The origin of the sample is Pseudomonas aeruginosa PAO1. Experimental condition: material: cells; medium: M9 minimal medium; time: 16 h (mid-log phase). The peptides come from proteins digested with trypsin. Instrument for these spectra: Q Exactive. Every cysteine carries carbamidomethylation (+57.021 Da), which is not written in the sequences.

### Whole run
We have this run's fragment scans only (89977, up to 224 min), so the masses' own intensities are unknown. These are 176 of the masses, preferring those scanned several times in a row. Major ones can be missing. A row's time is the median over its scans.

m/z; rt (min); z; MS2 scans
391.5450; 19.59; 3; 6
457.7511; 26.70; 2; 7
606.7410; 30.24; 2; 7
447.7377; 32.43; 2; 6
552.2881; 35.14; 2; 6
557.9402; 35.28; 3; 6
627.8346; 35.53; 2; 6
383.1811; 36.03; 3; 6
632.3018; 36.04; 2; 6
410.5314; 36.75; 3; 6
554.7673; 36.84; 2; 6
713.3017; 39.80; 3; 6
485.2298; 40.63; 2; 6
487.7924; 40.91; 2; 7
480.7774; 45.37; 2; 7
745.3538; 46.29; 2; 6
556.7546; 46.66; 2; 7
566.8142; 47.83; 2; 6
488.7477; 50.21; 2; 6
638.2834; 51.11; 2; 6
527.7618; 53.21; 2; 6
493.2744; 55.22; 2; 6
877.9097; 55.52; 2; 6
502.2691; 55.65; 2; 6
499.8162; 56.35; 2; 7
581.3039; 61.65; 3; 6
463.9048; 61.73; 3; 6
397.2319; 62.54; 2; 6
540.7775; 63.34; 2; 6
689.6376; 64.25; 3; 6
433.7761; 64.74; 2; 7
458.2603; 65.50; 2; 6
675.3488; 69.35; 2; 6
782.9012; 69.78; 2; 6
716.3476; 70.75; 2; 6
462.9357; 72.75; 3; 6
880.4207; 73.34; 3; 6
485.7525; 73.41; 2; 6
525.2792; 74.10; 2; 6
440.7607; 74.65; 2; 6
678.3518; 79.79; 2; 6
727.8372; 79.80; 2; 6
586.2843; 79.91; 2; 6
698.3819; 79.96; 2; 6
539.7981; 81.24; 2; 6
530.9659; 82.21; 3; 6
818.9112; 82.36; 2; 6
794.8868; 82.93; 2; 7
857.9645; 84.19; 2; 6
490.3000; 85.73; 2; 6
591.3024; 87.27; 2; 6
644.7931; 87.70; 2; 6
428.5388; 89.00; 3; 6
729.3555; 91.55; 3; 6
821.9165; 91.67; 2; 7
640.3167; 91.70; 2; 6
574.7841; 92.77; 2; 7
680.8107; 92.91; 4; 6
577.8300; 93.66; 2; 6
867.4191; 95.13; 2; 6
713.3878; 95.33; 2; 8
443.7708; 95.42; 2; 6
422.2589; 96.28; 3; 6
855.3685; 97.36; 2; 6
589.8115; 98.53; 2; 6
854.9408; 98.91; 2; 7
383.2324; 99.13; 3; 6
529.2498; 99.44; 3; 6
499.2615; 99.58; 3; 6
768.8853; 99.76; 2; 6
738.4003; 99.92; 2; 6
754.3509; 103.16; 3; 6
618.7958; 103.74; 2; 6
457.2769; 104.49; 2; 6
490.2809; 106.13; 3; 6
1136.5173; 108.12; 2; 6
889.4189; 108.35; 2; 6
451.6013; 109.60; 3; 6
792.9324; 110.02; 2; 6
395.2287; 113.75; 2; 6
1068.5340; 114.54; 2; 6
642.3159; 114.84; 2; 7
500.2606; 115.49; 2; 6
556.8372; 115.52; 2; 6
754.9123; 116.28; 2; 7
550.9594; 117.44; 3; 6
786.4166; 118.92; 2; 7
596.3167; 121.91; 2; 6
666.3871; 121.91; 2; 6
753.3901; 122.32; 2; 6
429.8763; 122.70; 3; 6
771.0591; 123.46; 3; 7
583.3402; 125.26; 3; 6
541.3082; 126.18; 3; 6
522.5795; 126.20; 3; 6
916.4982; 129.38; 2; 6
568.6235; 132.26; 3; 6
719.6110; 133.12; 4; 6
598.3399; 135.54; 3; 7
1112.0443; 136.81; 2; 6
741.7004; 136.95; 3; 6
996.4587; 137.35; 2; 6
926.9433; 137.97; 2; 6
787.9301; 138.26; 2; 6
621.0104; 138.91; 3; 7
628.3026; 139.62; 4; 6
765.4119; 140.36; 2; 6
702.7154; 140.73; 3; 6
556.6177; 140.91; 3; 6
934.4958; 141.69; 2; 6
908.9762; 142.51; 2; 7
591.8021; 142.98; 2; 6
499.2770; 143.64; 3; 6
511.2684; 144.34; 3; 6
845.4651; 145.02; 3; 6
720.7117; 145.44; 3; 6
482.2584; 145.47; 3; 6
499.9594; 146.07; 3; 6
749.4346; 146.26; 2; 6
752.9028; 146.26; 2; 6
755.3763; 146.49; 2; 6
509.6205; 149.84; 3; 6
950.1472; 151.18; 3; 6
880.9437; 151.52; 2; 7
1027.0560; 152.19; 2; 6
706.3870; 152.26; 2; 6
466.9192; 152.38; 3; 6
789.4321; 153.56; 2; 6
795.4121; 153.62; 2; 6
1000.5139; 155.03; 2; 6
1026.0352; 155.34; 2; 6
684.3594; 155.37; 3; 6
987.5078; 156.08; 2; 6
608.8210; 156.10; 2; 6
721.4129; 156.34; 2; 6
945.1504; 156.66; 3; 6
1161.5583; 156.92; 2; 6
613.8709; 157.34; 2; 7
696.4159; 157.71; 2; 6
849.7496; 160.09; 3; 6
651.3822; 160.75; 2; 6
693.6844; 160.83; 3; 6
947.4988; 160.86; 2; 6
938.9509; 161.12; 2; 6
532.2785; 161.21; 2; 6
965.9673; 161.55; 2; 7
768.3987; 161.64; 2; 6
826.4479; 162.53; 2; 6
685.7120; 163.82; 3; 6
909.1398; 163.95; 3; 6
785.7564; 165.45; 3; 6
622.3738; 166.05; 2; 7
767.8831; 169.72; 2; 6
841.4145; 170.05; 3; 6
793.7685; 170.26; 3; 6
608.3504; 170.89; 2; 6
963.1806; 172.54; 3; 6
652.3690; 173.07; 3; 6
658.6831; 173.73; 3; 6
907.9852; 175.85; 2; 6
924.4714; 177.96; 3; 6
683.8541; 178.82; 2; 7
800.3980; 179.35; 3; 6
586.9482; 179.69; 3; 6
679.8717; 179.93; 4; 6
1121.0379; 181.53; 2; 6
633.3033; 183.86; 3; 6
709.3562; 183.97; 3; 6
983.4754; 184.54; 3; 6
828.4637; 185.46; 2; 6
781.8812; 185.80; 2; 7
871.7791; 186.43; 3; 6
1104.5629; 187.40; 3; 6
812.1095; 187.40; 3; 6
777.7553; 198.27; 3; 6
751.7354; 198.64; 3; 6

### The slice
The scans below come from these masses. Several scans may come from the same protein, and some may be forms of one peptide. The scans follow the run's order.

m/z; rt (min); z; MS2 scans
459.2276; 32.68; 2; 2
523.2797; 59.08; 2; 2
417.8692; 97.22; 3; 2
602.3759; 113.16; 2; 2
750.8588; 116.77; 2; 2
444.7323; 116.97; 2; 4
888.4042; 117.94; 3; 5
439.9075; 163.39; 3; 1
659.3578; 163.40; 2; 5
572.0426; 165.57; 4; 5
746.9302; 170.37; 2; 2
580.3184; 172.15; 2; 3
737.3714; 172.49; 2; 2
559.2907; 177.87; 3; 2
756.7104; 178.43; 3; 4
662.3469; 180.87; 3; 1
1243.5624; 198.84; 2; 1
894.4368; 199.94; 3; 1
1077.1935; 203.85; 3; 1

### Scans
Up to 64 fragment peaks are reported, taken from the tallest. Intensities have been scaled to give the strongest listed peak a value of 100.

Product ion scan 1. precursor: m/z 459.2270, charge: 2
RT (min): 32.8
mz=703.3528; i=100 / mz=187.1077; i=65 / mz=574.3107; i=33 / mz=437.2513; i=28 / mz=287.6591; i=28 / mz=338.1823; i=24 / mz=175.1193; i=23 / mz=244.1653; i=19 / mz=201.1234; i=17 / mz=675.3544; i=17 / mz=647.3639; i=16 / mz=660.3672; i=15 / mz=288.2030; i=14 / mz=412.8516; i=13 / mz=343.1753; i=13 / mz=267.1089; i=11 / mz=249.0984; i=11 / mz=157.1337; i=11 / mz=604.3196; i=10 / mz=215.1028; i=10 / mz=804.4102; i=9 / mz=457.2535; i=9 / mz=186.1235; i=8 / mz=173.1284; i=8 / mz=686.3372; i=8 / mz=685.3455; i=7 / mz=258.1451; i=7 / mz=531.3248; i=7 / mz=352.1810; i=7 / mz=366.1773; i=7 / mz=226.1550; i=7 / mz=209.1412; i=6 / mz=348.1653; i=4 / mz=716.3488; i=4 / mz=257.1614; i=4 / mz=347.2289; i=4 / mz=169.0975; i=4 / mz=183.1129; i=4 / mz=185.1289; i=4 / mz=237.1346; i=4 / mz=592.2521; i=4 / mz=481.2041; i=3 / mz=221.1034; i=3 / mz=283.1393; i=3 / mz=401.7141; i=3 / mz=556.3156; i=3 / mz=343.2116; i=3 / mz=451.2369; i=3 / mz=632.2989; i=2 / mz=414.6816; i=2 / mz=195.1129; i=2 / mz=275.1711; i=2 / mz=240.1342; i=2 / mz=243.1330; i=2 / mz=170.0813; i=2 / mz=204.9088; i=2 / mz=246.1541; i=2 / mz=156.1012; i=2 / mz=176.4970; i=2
Fragment ions: 175.12 y1, 187.11 a2, 209.14 int HV-28, 215.10 b2, 237.13 int HV, 249.10 int EH-18, 267.11 int EH, 287.66 y4^2, 338.18 y2, 343.18 y5-18^2, 348.17 int VEH-18, 352.18 y5^2, 366.18 int VEH, 401.71 y6^2, 437.25 y3, 481.20 b4, 574.31 y4, 685.35 y5-18, 703.35 y5
Peptide: DVEHVYR
P(correct): 0.99
Close rivals: nothing close

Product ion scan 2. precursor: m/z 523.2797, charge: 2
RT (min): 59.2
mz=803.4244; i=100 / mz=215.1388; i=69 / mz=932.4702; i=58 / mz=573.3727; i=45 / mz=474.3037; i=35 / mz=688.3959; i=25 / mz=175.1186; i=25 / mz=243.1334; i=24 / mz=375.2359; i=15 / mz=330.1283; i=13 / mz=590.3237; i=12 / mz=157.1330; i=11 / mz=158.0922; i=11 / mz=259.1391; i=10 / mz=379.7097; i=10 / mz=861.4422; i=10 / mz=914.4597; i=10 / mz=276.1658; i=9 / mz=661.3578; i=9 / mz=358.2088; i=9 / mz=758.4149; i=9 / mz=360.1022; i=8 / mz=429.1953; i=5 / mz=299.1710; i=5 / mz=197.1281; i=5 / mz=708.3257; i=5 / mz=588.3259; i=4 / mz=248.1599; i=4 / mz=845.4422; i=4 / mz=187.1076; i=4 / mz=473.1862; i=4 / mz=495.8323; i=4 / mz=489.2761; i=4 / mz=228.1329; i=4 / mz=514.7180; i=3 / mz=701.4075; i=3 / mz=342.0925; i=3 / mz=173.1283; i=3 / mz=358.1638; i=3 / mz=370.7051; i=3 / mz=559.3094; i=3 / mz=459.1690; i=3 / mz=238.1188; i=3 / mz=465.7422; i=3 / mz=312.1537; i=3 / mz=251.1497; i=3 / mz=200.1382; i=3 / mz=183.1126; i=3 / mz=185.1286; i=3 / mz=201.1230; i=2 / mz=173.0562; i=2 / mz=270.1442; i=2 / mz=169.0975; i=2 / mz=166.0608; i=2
Fragment ions: 158.09 y1-17, 173.13 int VT-28, 175.12 y1, 183.11 int VT-18, 201.12 int VT, 215.14 a2, 243.13 b2, 259.14 y2-17, 276.17 y2, 330.13 int DDV, 342.09 int EDD-18, 358.16 b3, 358.21 y3-17, 360.10 int EDD, 375.24 y3, 429.20 int DDVV, 459.17 int EDDV, 473.19 b4, 474.30 y4, 573.37 y5, 688.40 y6, 803.42 y7, 914.46 y8-18, 932.47 y8
Peptide: IEDDVVVTR
P(correct): 0.99
Close rivals: nothing close

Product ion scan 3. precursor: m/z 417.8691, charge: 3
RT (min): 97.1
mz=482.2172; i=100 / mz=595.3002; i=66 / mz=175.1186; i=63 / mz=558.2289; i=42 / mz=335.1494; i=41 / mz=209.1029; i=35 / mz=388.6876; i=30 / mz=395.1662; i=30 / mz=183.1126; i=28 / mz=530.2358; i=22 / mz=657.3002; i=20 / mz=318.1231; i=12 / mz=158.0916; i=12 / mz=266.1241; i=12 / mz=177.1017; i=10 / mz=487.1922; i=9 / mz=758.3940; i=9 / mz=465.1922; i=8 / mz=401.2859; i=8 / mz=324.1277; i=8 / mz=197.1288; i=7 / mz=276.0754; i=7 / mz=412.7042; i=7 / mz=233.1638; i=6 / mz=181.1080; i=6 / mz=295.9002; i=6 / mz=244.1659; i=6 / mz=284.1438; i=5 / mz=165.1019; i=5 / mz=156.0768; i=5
Fragment ions: 158.09 y1-17, 175.12 y1, 181.11 a2, 209.10 b2, 266.12 b3, 318.12 y2-17, 324.13 int HGE, 335.15 y2, 395.17 b4, 465.19 y3-17, 482.22 y3, 487.19 int HGEY, 530.24 b9-18^2, 558.23 b5, 595.30 y4, 657.30 b6
Peptide: AHGEYVLFCR
P(correct): 0.99
Close rivals: nothing close

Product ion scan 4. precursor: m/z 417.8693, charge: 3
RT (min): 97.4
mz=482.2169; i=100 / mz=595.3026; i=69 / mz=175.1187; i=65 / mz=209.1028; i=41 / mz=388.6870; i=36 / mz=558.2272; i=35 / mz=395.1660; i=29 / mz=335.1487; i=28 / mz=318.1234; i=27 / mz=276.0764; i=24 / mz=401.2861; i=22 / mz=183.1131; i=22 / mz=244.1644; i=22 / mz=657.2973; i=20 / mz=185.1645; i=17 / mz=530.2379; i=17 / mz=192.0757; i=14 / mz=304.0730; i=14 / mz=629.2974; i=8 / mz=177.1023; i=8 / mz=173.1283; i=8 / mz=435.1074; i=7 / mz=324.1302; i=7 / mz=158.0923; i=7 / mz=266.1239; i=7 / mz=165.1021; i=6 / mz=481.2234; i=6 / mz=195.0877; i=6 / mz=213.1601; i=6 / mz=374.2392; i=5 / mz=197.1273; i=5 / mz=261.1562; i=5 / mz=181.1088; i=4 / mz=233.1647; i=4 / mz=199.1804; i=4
Same precursor as scan 3 and at about the same time. Shared peaks include scan 3's b3, b4, b5, b6, y1, y2, y3 and y4.
Fragment ions: 158.09 y1-17, 175.12 y1, 181.11 a2, 185.16 int VL-28, 195.09 int HG, 209.10 b2, 213.16 int VL, 266.12 b3, 318.12 y2-17, 324.13 int HGE, 335.15 y2, 395.17 b4, 482.22 y3, 530.24 b9-18^2, 558.23 b5, 595.30 y4, 657.30 b6
Peptide: AHGEYVLFCR
P(correct): 0.99
Close rivals: nothing close

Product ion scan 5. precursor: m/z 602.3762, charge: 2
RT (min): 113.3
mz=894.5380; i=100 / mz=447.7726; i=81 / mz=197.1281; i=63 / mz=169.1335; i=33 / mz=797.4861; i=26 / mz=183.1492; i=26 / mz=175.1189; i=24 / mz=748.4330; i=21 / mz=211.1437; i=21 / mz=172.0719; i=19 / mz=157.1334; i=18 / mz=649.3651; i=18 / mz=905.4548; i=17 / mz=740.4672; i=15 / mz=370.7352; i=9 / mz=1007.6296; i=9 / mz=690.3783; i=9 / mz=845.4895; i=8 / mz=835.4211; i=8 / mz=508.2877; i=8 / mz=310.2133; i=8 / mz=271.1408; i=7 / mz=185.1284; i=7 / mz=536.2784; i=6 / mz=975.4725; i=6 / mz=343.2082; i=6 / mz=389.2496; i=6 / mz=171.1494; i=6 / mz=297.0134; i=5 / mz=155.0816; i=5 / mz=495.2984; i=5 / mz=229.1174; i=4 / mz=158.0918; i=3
Fragment ions: 155.08 int PG, 169.13 a2, 183.15 int PL-28, 197.13 b2, 211.14 int PL, 310.21 b3, 370.74 y7^2, 389.25 b4-18, 447.77 y9^2, 536.28 int PGPGQV, 740.47 y7, 797.49 y8, 845.49 b9, 894.54 y9, 1007.63 y10
Peptide: VPLPGPGQVLVK
P(correct): 0.90
Close rivals: nothing close

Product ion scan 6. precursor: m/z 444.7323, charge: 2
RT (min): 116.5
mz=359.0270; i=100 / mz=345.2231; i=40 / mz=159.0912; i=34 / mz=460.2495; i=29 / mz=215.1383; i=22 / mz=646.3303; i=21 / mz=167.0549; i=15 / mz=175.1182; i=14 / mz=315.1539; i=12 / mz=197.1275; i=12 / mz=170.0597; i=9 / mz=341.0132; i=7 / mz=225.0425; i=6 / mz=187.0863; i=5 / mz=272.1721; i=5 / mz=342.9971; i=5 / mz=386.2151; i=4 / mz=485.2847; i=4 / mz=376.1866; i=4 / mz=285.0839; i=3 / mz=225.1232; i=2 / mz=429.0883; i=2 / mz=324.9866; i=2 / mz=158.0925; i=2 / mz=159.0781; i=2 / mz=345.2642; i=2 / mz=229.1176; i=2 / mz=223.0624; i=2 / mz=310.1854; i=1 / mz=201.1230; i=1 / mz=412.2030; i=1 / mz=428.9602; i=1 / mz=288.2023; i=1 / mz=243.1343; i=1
Fragment ions: 158.09 y1-17, 159.09 imm W, 175.12 y1, 215.14 a2, 225.12 b2-18, 243.13 b2, 288.20 y2, 315.15 y5-17^2, 345.22 y3, 460.25 y4, 646.33 y5
Peptide: ELWDGLR
P(correct): 0.99
Close rivals: nothing close

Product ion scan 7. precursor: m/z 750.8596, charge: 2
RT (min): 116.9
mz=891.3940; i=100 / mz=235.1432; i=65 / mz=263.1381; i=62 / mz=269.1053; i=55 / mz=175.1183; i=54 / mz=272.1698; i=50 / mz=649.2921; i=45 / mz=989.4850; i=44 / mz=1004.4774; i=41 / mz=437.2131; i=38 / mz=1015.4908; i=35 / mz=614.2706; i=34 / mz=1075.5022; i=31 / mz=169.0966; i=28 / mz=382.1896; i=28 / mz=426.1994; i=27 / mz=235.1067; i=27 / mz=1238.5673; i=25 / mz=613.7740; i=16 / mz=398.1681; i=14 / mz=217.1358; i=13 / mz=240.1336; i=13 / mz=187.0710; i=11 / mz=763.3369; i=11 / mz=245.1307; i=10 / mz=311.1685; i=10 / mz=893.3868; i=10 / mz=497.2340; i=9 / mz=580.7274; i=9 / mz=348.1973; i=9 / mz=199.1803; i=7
Fragment ions: 175.12 y1, 235.11 int YA, 235.14 a2, 245.13 b2-18, 263.14 b2, 398.17 int YYA, 426.20 b3, 437.21 y3, 497.23 b4, 649.29 y5, 763.34 y6, 891.39 y8, 1004.48 y9, 1075.50 y10, 1238.57 y11
Peptide: VYYALGANPDFDR
P(correct): 0.99
Close rivals: nothing close

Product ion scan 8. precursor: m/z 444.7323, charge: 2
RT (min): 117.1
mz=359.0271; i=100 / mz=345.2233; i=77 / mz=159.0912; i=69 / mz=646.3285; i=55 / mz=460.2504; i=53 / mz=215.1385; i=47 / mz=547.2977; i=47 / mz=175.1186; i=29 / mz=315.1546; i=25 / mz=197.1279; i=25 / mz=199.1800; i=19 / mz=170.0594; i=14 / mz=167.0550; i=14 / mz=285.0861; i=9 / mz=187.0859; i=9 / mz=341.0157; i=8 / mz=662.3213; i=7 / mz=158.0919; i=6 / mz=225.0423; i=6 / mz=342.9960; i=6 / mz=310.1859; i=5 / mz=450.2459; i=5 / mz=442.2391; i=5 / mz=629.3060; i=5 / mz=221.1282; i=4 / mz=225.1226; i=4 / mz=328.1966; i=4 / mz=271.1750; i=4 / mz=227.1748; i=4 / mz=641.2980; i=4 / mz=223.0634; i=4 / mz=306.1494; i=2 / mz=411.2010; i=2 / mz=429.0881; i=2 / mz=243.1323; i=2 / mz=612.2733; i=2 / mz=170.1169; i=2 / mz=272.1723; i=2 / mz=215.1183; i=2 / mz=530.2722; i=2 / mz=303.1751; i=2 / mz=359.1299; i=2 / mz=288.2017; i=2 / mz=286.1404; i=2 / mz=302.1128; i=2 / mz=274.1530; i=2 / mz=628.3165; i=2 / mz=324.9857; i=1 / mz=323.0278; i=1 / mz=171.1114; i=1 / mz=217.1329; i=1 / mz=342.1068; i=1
The same precursor as scan 6. The peaks in common include scan 6's b2, y1, y2, y3, y4 and y5.
Fragment ions: 158.09 y1-17, 159.09 imm W, 171.11 int GL, 175.12 y1, 215.14 a2, 225.12 b2-18, 243.13 b2, 271.18 y2-17, 286.14 int DGL, 288.20 y2, 302.11 int WD, 315.15 y5-17^2, 328.20 y3-17, 345.22 y3, 411.20 b3-18, 442.24 y4-18, 460.25 y4, 628.32 y5-18, 629.31 y5-17, 646.33 y5
Peptide: ELWDGLR
P(correct): 0.99
Close rivals: nothing close
Likely interfering peptide: LLDPFGAR (2+), giving 227.17 b2, 303.18 y3, 450.25 y4, 547.30 y5, 662.32 y6

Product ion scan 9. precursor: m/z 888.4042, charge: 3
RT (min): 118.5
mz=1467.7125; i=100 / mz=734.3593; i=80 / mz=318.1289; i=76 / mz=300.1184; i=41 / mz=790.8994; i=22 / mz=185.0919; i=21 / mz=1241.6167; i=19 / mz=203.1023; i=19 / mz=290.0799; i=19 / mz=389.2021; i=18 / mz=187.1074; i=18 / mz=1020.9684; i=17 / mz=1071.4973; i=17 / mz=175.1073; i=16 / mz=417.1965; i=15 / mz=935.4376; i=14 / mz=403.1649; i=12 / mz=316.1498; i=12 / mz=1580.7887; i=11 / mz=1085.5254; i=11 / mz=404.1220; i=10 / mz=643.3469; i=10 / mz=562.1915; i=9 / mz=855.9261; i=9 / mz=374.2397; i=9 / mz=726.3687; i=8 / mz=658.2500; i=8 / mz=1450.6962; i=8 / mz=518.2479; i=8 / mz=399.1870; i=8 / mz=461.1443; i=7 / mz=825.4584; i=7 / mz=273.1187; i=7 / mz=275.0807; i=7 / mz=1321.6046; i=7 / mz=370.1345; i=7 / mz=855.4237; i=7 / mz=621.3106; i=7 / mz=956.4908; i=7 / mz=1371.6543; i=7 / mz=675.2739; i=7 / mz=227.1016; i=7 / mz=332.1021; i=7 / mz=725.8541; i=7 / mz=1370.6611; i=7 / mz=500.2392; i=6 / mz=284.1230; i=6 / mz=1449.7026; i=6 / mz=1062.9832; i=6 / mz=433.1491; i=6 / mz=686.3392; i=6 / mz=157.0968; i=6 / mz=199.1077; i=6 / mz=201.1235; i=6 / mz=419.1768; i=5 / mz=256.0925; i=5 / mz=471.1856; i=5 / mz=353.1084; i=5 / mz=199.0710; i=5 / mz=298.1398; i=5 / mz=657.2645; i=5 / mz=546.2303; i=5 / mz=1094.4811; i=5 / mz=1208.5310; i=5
Fragment ions: 1020.97 b17^2, 1071.50 b9, 1370.66 b11, 1371.65 b11 M+1
Peptide: AFYMHRAGHWLGM[Oxidation]DVHDVGEYR
P(correct): 0.30
Close rivals: nothing close

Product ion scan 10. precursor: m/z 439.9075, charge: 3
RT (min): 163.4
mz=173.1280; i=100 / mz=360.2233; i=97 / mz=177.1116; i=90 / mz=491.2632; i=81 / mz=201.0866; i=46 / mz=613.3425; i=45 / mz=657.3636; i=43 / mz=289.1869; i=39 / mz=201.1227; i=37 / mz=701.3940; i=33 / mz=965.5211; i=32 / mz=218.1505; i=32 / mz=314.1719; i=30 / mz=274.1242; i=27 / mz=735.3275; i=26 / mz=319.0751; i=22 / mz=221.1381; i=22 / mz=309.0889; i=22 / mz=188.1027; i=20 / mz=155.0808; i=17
Fragment ions: 173.13 a2, 201.09 int AE, 201.12 b2, 218.15 y2, 289.19 y3, 314.17 int AEI, 360.22 y4, 491.26 y5
Peptide: TVAEIEALMAAAK
P(correct): 0.90
Close rivals: nothing close

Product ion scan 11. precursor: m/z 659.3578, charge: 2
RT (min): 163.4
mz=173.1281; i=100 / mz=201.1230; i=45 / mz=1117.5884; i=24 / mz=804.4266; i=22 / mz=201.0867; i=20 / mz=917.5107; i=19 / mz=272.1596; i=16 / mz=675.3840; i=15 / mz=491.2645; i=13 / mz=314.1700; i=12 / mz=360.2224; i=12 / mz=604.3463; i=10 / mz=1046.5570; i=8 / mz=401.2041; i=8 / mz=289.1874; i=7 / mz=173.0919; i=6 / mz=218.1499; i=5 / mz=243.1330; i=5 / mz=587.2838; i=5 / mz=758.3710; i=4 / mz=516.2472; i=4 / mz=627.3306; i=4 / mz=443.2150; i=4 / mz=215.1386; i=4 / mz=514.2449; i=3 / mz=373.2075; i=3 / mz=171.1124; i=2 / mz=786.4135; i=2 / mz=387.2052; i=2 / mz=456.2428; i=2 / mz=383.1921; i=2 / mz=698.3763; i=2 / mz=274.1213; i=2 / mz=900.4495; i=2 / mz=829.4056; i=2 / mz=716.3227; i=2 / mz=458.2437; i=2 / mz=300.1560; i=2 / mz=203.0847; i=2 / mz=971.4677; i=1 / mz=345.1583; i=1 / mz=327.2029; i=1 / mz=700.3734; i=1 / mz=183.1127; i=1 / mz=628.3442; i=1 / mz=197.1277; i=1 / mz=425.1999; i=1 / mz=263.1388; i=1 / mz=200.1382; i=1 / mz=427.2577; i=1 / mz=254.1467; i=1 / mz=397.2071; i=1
The same neutral mass as scan 10, in a different charge state and at about the same time. Shared peaks include that scan's b2, y2, y3, y4 and y5.
Fragment ions: 171.11 int VA, 173.09 int AE-28, 173.13 a2, 183.11 b2-18, 200.14 y2-18, 201.09 int AE, 201.12 b2, 203.08 int MA, 215.14 int EI-28, 218.15 y2, 243.13 int EI, 254.15 b3-18, 272.16 b3, 274.12 int MAA, 289.19 y3, 300.16 int VAE, 314.17 int AEI, 345.16 int MAAA, 360.22 y4, 373.21 a4, 383.19 b4-18, 387.21 int ALMA, 401.20 b4, 427.26 int IEAL, 443.22 int AEIE, 491.26 y5, 604.35 y6, 675.38 y7, 786.41 y8-18, 804.43 y8, 917.51 y9, 1046.56 y10, 1117.59 y11
Peptide: TVAEIEALMAAAK
P(correct): 0.99
Close rivals: nothing close

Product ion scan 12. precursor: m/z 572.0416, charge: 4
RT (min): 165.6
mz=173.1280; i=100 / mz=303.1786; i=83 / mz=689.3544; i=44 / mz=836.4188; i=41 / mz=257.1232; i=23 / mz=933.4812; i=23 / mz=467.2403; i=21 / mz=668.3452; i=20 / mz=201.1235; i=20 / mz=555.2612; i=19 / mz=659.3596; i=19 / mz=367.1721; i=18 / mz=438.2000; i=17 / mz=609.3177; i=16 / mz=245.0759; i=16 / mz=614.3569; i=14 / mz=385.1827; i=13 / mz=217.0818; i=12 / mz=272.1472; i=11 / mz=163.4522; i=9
Fragment ions: 257.12 b3, 303.18 y2, 367.17 b4-18, 385.18 b4, 438.20 int PPNE, 555.26 y4, 609.32 y10^2, 668.35 y5
Peptide: QGAQPPNEFVALDHLLHDQR
P(correct): 0.90
Close rivals: nothing close

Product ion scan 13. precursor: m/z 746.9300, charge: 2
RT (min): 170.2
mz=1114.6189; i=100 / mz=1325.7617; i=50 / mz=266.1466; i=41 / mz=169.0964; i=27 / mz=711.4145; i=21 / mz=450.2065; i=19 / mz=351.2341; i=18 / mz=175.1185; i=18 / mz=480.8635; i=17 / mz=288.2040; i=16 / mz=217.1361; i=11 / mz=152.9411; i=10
Fragment ions: 169.10 b2, 175.12 y1, 266.15 b3, 711.41 y13^2, 1114.62 y10
Peptide: APPLPVGLFPSIER
P(correct): 0.90
Close rivals: nothing close

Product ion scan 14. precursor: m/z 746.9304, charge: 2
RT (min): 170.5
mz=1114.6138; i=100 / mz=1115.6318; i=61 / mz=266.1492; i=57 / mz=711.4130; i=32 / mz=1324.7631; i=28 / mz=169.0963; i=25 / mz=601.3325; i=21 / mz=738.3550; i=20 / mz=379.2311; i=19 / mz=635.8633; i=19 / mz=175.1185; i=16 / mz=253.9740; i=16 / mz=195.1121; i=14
The same precursor as scan 13 and at about the same time. Recurring here: scan 13's b2, b3, y1, y10 and y13^2.
Fragment ions: 169.10 b2, 175.12 y1, 195.11 int PP, 266.15 b3, 379.23 b4, 601.33 y5, 711.41 y13^2, 1114.61 y10, 1324.76 y12
Peptide: APPLPVGLFPSIER
P(correct): 0.90
Close rivals: nothing close

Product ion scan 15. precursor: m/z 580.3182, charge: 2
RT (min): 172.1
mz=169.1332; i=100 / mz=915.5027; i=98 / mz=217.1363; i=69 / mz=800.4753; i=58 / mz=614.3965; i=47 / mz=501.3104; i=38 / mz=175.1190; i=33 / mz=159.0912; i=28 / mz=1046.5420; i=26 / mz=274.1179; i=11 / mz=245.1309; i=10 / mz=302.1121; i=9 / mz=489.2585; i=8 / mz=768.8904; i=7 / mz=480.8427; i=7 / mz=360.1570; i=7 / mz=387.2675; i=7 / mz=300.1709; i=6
Fragment ions: 159.09 imm W, 175.12 y1, 217.14 a2, 245.13 b2, 274.12 int DW-28, 300.17 int WI, 302.11 int DW, 360.16 b3, 387.27 y3, 501.31 y4, 614.40 y5, 800.48 y6, 915.50 y7, 1046.54 y8
Peptide: LMDWINVIR
P(correct): 0.99
Close rivals: nothing close

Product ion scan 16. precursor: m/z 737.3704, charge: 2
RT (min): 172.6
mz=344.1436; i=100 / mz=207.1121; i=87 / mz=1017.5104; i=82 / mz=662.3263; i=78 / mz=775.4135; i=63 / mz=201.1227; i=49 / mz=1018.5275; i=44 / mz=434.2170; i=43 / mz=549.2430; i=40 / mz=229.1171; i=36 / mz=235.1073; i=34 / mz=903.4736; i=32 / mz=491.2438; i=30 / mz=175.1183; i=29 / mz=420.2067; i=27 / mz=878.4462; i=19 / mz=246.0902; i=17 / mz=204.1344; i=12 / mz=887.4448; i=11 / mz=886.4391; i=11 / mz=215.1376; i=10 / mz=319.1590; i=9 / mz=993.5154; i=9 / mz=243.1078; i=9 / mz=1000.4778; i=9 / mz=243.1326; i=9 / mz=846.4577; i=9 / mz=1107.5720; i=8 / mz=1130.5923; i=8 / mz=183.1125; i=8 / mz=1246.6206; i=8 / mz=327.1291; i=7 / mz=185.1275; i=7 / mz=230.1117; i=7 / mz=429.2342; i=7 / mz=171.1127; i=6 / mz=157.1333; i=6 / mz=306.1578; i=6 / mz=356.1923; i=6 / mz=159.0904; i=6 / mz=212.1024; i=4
Fragment ions: 175.12 y1, 201.12 a2, 229.12 b2, 243.11 int NQ, 306.16 y2, 344.14 b3, 356.19 int INQ, 434.22 y3, 549.24 y4, 662.33 y5, 775.41 y6, 886.44 y7-17, 887.44 y7-17 M+1, 903.47 y7, 1000.48 y8-17, 1017.51 y8, 1130.59 y9
Peptide: LDDINQILDQMR
P(correct): 0.99
Close rivals: nothing close

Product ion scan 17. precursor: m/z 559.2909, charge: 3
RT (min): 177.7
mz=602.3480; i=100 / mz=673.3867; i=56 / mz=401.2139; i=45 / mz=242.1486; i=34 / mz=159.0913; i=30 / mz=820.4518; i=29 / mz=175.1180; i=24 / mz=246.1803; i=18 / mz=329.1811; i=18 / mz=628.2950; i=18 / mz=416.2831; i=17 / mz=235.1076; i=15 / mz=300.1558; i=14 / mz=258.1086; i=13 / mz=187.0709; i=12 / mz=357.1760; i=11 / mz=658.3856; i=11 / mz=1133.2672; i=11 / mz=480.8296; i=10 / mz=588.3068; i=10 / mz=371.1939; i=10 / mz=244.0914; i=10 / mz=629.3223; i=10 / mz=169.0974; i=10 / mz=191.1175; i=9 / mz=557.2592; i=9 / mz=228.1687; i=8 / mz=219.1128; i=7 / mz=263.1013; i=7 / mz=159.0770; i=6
Fragment ions: 159.08 a2, 187.07 b2, 191.12 int FA-28, 219.11 int FA, 228.17 y2-18, 235.11 int DF-28, 242.15 int LQ, 244.09 int GEG, 246.18 y2, 258.11 int QE, 263.10 int DF, 300.16 b3, 357.18 int DLQ, 371.19 int LQE, 416.28 y4, 557.26 b5, 602.35 y6, 628.30 b6, 673.39 y7, 820.45 y8
Peptide: ADLQEALDFAGEGLVK
P(correct): 0.99
Close rivals: nothing close

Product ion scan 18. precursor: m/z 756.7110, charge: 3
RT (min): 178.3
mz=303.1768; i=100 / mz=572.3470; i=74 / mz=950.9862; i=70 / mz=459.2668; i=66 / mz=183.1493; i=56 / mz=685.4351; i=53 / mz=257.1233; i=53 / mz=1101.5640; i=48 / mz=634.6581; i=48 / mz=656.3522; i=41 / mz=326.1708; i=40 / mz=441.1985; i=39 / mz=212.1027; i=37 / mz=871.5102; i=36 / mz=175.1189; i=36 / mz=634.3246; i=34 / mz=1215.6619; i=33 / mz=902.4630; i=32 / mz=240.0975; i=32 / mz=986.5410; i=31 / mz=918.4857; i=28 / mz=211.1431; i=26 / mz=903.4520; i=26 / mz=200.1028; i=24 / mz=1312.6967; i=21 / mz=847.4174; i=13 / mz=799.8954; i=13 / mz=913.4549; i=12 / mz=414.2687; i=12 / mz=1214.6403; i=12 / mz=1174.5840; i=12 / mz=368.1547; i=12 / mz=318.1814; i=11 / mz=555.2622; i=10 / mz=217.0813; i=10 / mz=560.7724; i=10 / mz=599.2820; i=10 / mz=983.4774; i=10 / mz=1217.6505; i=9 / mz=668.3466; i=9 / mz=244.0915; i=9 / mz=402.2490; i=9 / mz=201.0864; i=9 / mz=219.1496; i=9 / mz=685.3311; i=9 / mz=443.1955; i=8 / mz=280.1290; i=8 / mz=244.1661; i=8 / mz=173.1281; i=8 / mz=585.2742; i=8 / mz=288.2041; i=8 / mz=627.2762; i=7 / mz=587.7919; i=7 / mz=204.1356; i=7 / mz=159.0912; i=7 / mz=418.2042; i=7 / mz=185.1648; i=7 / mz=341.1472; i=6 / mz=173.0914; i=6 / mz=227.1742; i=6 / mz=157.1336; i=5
Relative to scan 12, the neutral mass is about 17.03 Da lighter. Recurring here: that scan's y2, y4 and y5. Moved by the same mass: that scan's b3 to 240.10, b4 to 368.15.
Fragment ions: 175.12 y1, 212.10 a3, 240.10 b3, 257.12 int GAQ, 303.18 y2, 318.18 int FVA, 341.15 int PNE, 368.15 b4, 418.20 y3, 555.26 y4, 668.35 y5, 902.46 y15^2, 918.49 y7, 950.99 y16^2, 983.48 b18^2
Peptide: [Gln->pyro-Glu]-QGAQPPNEFVALDHLLHDQR
P(correct): 0.99
Close rivals: nothing close

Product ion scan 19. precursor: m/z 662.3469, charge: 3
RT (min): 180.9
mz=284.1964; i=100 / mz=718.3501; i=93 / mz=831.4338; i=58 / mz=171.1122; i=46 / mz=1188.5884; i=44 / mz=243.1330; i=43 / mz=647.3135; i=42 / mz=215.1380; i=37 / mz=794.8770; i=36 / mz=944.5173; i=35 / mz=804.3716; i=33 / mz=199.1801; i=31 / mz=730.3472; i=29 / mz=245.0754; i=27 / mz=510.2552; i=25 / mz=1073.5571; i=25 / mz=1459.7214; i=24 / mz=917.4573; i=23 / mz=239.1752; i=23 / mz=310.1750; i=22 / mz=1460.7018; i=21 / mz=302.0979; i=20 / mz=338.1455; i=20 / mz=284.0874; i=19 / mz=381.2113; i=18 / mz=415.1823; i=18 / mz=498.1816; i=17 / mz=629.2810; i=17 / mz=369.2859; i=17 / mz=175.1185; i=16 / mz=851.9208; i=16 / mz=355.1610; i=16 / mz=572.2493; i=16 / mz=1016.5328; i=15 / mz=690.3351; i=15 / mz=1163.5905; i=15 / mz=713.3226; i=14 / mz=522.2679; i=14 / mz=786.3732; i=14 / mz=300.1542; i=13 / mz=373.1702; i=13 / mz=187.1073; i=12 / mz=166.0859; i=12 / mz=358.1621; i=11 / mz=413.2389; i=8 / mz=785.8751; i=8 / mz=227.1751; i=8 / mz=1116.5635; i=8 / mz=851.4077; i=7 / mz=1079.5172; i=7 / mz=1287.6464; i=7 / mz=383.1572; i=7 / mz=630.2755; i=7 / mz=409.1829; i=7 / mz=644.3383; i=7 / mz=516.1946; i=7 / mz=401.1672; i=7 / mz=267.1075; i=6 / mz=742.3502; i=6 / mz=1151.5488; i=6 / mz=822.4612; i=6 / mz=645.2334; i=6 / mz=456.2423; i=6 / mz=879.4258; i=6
Fragment ions: 171.11 b2, 199.18 int LL-28, 215.14 int LE-28, 227.18 int LL, 243.13 int LE, 245.08 int DE, 267.11 int HE, 284.09 int EGD-18, 284.20 b3, 300.15 int LEG, 302.10 int EGD, 310.18 y2, 338.15 int AHE, 358.16 int DEL, 381.21 y3, 401.17 int EGDV, 409.18 int AHEA, 413.24 int GLLE, 415.18 int LEGD, 510.26 y4, 647.31 y5, 718.35 y6, 785.88 y14-18^2, 786.37 y14-18^2 M+1, 794.88 y14^2, 831.43 y7, 944.52 y8, 1073.56 y9, 1188.59 y10, 1287.65 y11
Peptide: LGLLEGDVDELIAHEAYK
P(correct): 0.99
Close rivals: nothing close

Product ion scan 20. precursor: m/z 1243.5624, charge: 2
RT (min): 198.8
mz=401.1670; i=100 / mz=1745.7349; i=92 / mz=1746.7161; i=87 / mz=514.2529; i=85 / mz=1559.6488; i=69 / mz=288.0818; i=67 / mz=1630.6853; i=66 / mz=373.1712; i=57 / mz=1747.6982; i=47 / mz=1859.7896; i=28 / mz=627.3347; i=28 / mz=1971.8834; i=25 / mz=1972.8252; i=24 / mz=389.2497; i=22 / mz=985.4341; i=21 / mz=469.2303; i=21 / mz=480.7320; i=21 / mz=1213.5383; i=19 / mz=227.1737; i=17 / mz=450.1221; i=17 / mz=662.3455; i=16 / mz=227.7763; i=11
Fragment ions: 227.17 int LI, 288.08 b3, 373.17 a4, 389.25 y3, 401.17 b4, 514.25 b5, 627.33 b6, 662.35 y6, 985.43 y8, 1213.54 y10, 1559.65 y13, 1630.69 y14, 1745.73 y15, 1971.88 y17
Peptide: DGDLILIDAGCEIDCYASDITR selected as M+1
P(correct): 0.99
Close rivals: nothing close

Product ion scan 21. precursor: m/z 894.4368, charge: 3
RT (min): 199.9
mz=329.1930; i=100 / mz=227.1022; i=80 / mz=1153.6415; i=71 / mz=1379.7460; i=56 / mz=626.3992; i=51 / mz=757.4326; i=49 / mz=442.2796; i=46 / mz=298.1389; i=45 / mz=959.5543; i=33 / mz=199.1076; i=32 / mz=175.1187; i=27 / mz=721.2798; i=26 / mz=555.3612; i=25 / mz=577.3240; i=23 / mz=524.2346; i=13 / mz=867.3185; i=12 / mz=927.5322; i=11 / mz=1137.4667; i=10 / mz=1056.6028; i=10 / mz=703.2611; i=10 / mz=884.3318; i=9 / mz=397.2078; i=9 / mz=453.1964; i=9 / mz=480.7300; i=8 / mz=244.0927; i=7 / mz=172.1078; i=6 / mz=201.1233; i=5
Fragment ions: 175.12 y1, 199.11 int PE-28, 227.10 int PE, 244.09 b2, 298.14 int PEA, 329.19 y3, 397.21 int PEAV, 442.28 y4, 453.20 int PEPE, 524.23 int PEPEA, 555.36 y5, 577.32 y11^2, 626.40 y6, 703.26 b6-18, 721.28 b6, 757.43 y7, 867.32 b7-17, 1153.64 y11, 1379.75 y13
Peptide: QDSDFQYLTGFPEPEAVMALIPGR
P(correct): 0.99
Close rivals: nothing close

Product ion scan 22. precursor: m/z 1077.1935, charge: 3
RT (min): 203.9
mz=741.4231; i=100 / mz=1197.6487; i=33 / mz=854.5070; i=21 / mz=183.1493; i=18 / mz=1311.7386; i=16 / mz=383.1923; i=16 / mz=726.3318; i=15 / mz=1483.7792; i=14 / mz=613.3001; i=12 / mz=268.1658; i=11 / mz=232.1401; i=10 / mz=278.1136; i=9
Fragment ions: 232.14 y2, 268.17 int PIG, 383.19 int PIGD, 613.30 b7, 741.42 y7, 854.51 y8, 1197.65 y11
Peptide: AGQDGAIGQYGADDAFPIGDIDDILPGLIEGR
P(correct): 0.60
Close rivals: nothing close

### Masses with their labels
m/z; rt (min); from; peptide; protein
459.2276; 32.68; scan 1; DVEHVYR; pepP
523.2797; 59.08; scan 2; IEDDVVVTR; pepP
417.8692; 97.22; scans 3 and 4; AHGEYVLFCR; pepP
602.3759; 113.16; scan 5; VPLPGPGQVLVK; adhA
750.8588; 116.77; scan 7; VYYALGANPDFDR; pepP
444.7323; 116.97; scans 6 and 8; ELWDGLR; pepP
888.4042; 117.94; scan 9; AFYMHRAGHWLGM[Oxidation]DVHDVGEYR (only a guess); pepP, if the peptide is right
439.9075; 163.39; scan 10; TVAEIEALMAAAK; pepP
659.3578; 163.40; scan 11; TVAEIEALMAAAK; pepP
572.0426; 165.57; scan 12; QGAQPPNEFVALDHLLHDQR; pepP
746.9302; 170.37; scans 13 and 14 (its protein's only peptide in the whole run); APPLPVGLFPSIER; Uncharacterized protein (Q9I0C2) (rests on one peptide)
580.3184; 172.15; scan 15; LMDWINVIR; pepP
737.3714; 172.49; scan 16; LDDINQILDQMR; adhA
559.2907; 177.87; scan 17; ADLQEALDFAGEGLVK; adhA
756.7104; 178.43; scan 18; [Gln->pyro-Glu]-QGAQPPNEFVALDHLLHDQR; pepP
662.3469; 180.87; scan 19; LGLLEGDVDELIAHEAYK; pepP
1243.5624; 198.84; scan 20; DGDLILIDAGCEIDCYASDITR selected as M+1; pepP
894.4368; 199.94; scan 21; QDSDFQYLTGFPEPEAVMALIPGR; pepP
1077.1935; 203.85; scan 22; AGQDGAIGQYGADDAFPIGDIDDILPGLIEGR (uncertain); pepP, if the peptide is right

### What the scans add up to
- Scans 1, 2, 3, 4, 6, 7, 8, 10, 11, 12, 15, 18, 19, 20 and 21: 11 peptides of Xaa-Pro aminopeptidase (pepP, Q9HTW6). These scans cover residues 39-79, 86-92, 127-139, 141-149, 154-173, 253-274, 328-345, 407-415 and 428-440 of its 444 residues. Scans 9 and 22 may belong here too.
- Scans 5, 16 and 17: 3 peptides of alcohol dehydrogenase (adhA, Q9HTD9). These scans cover residues 26-37, 296-311 and 319-330 of its 342 residues.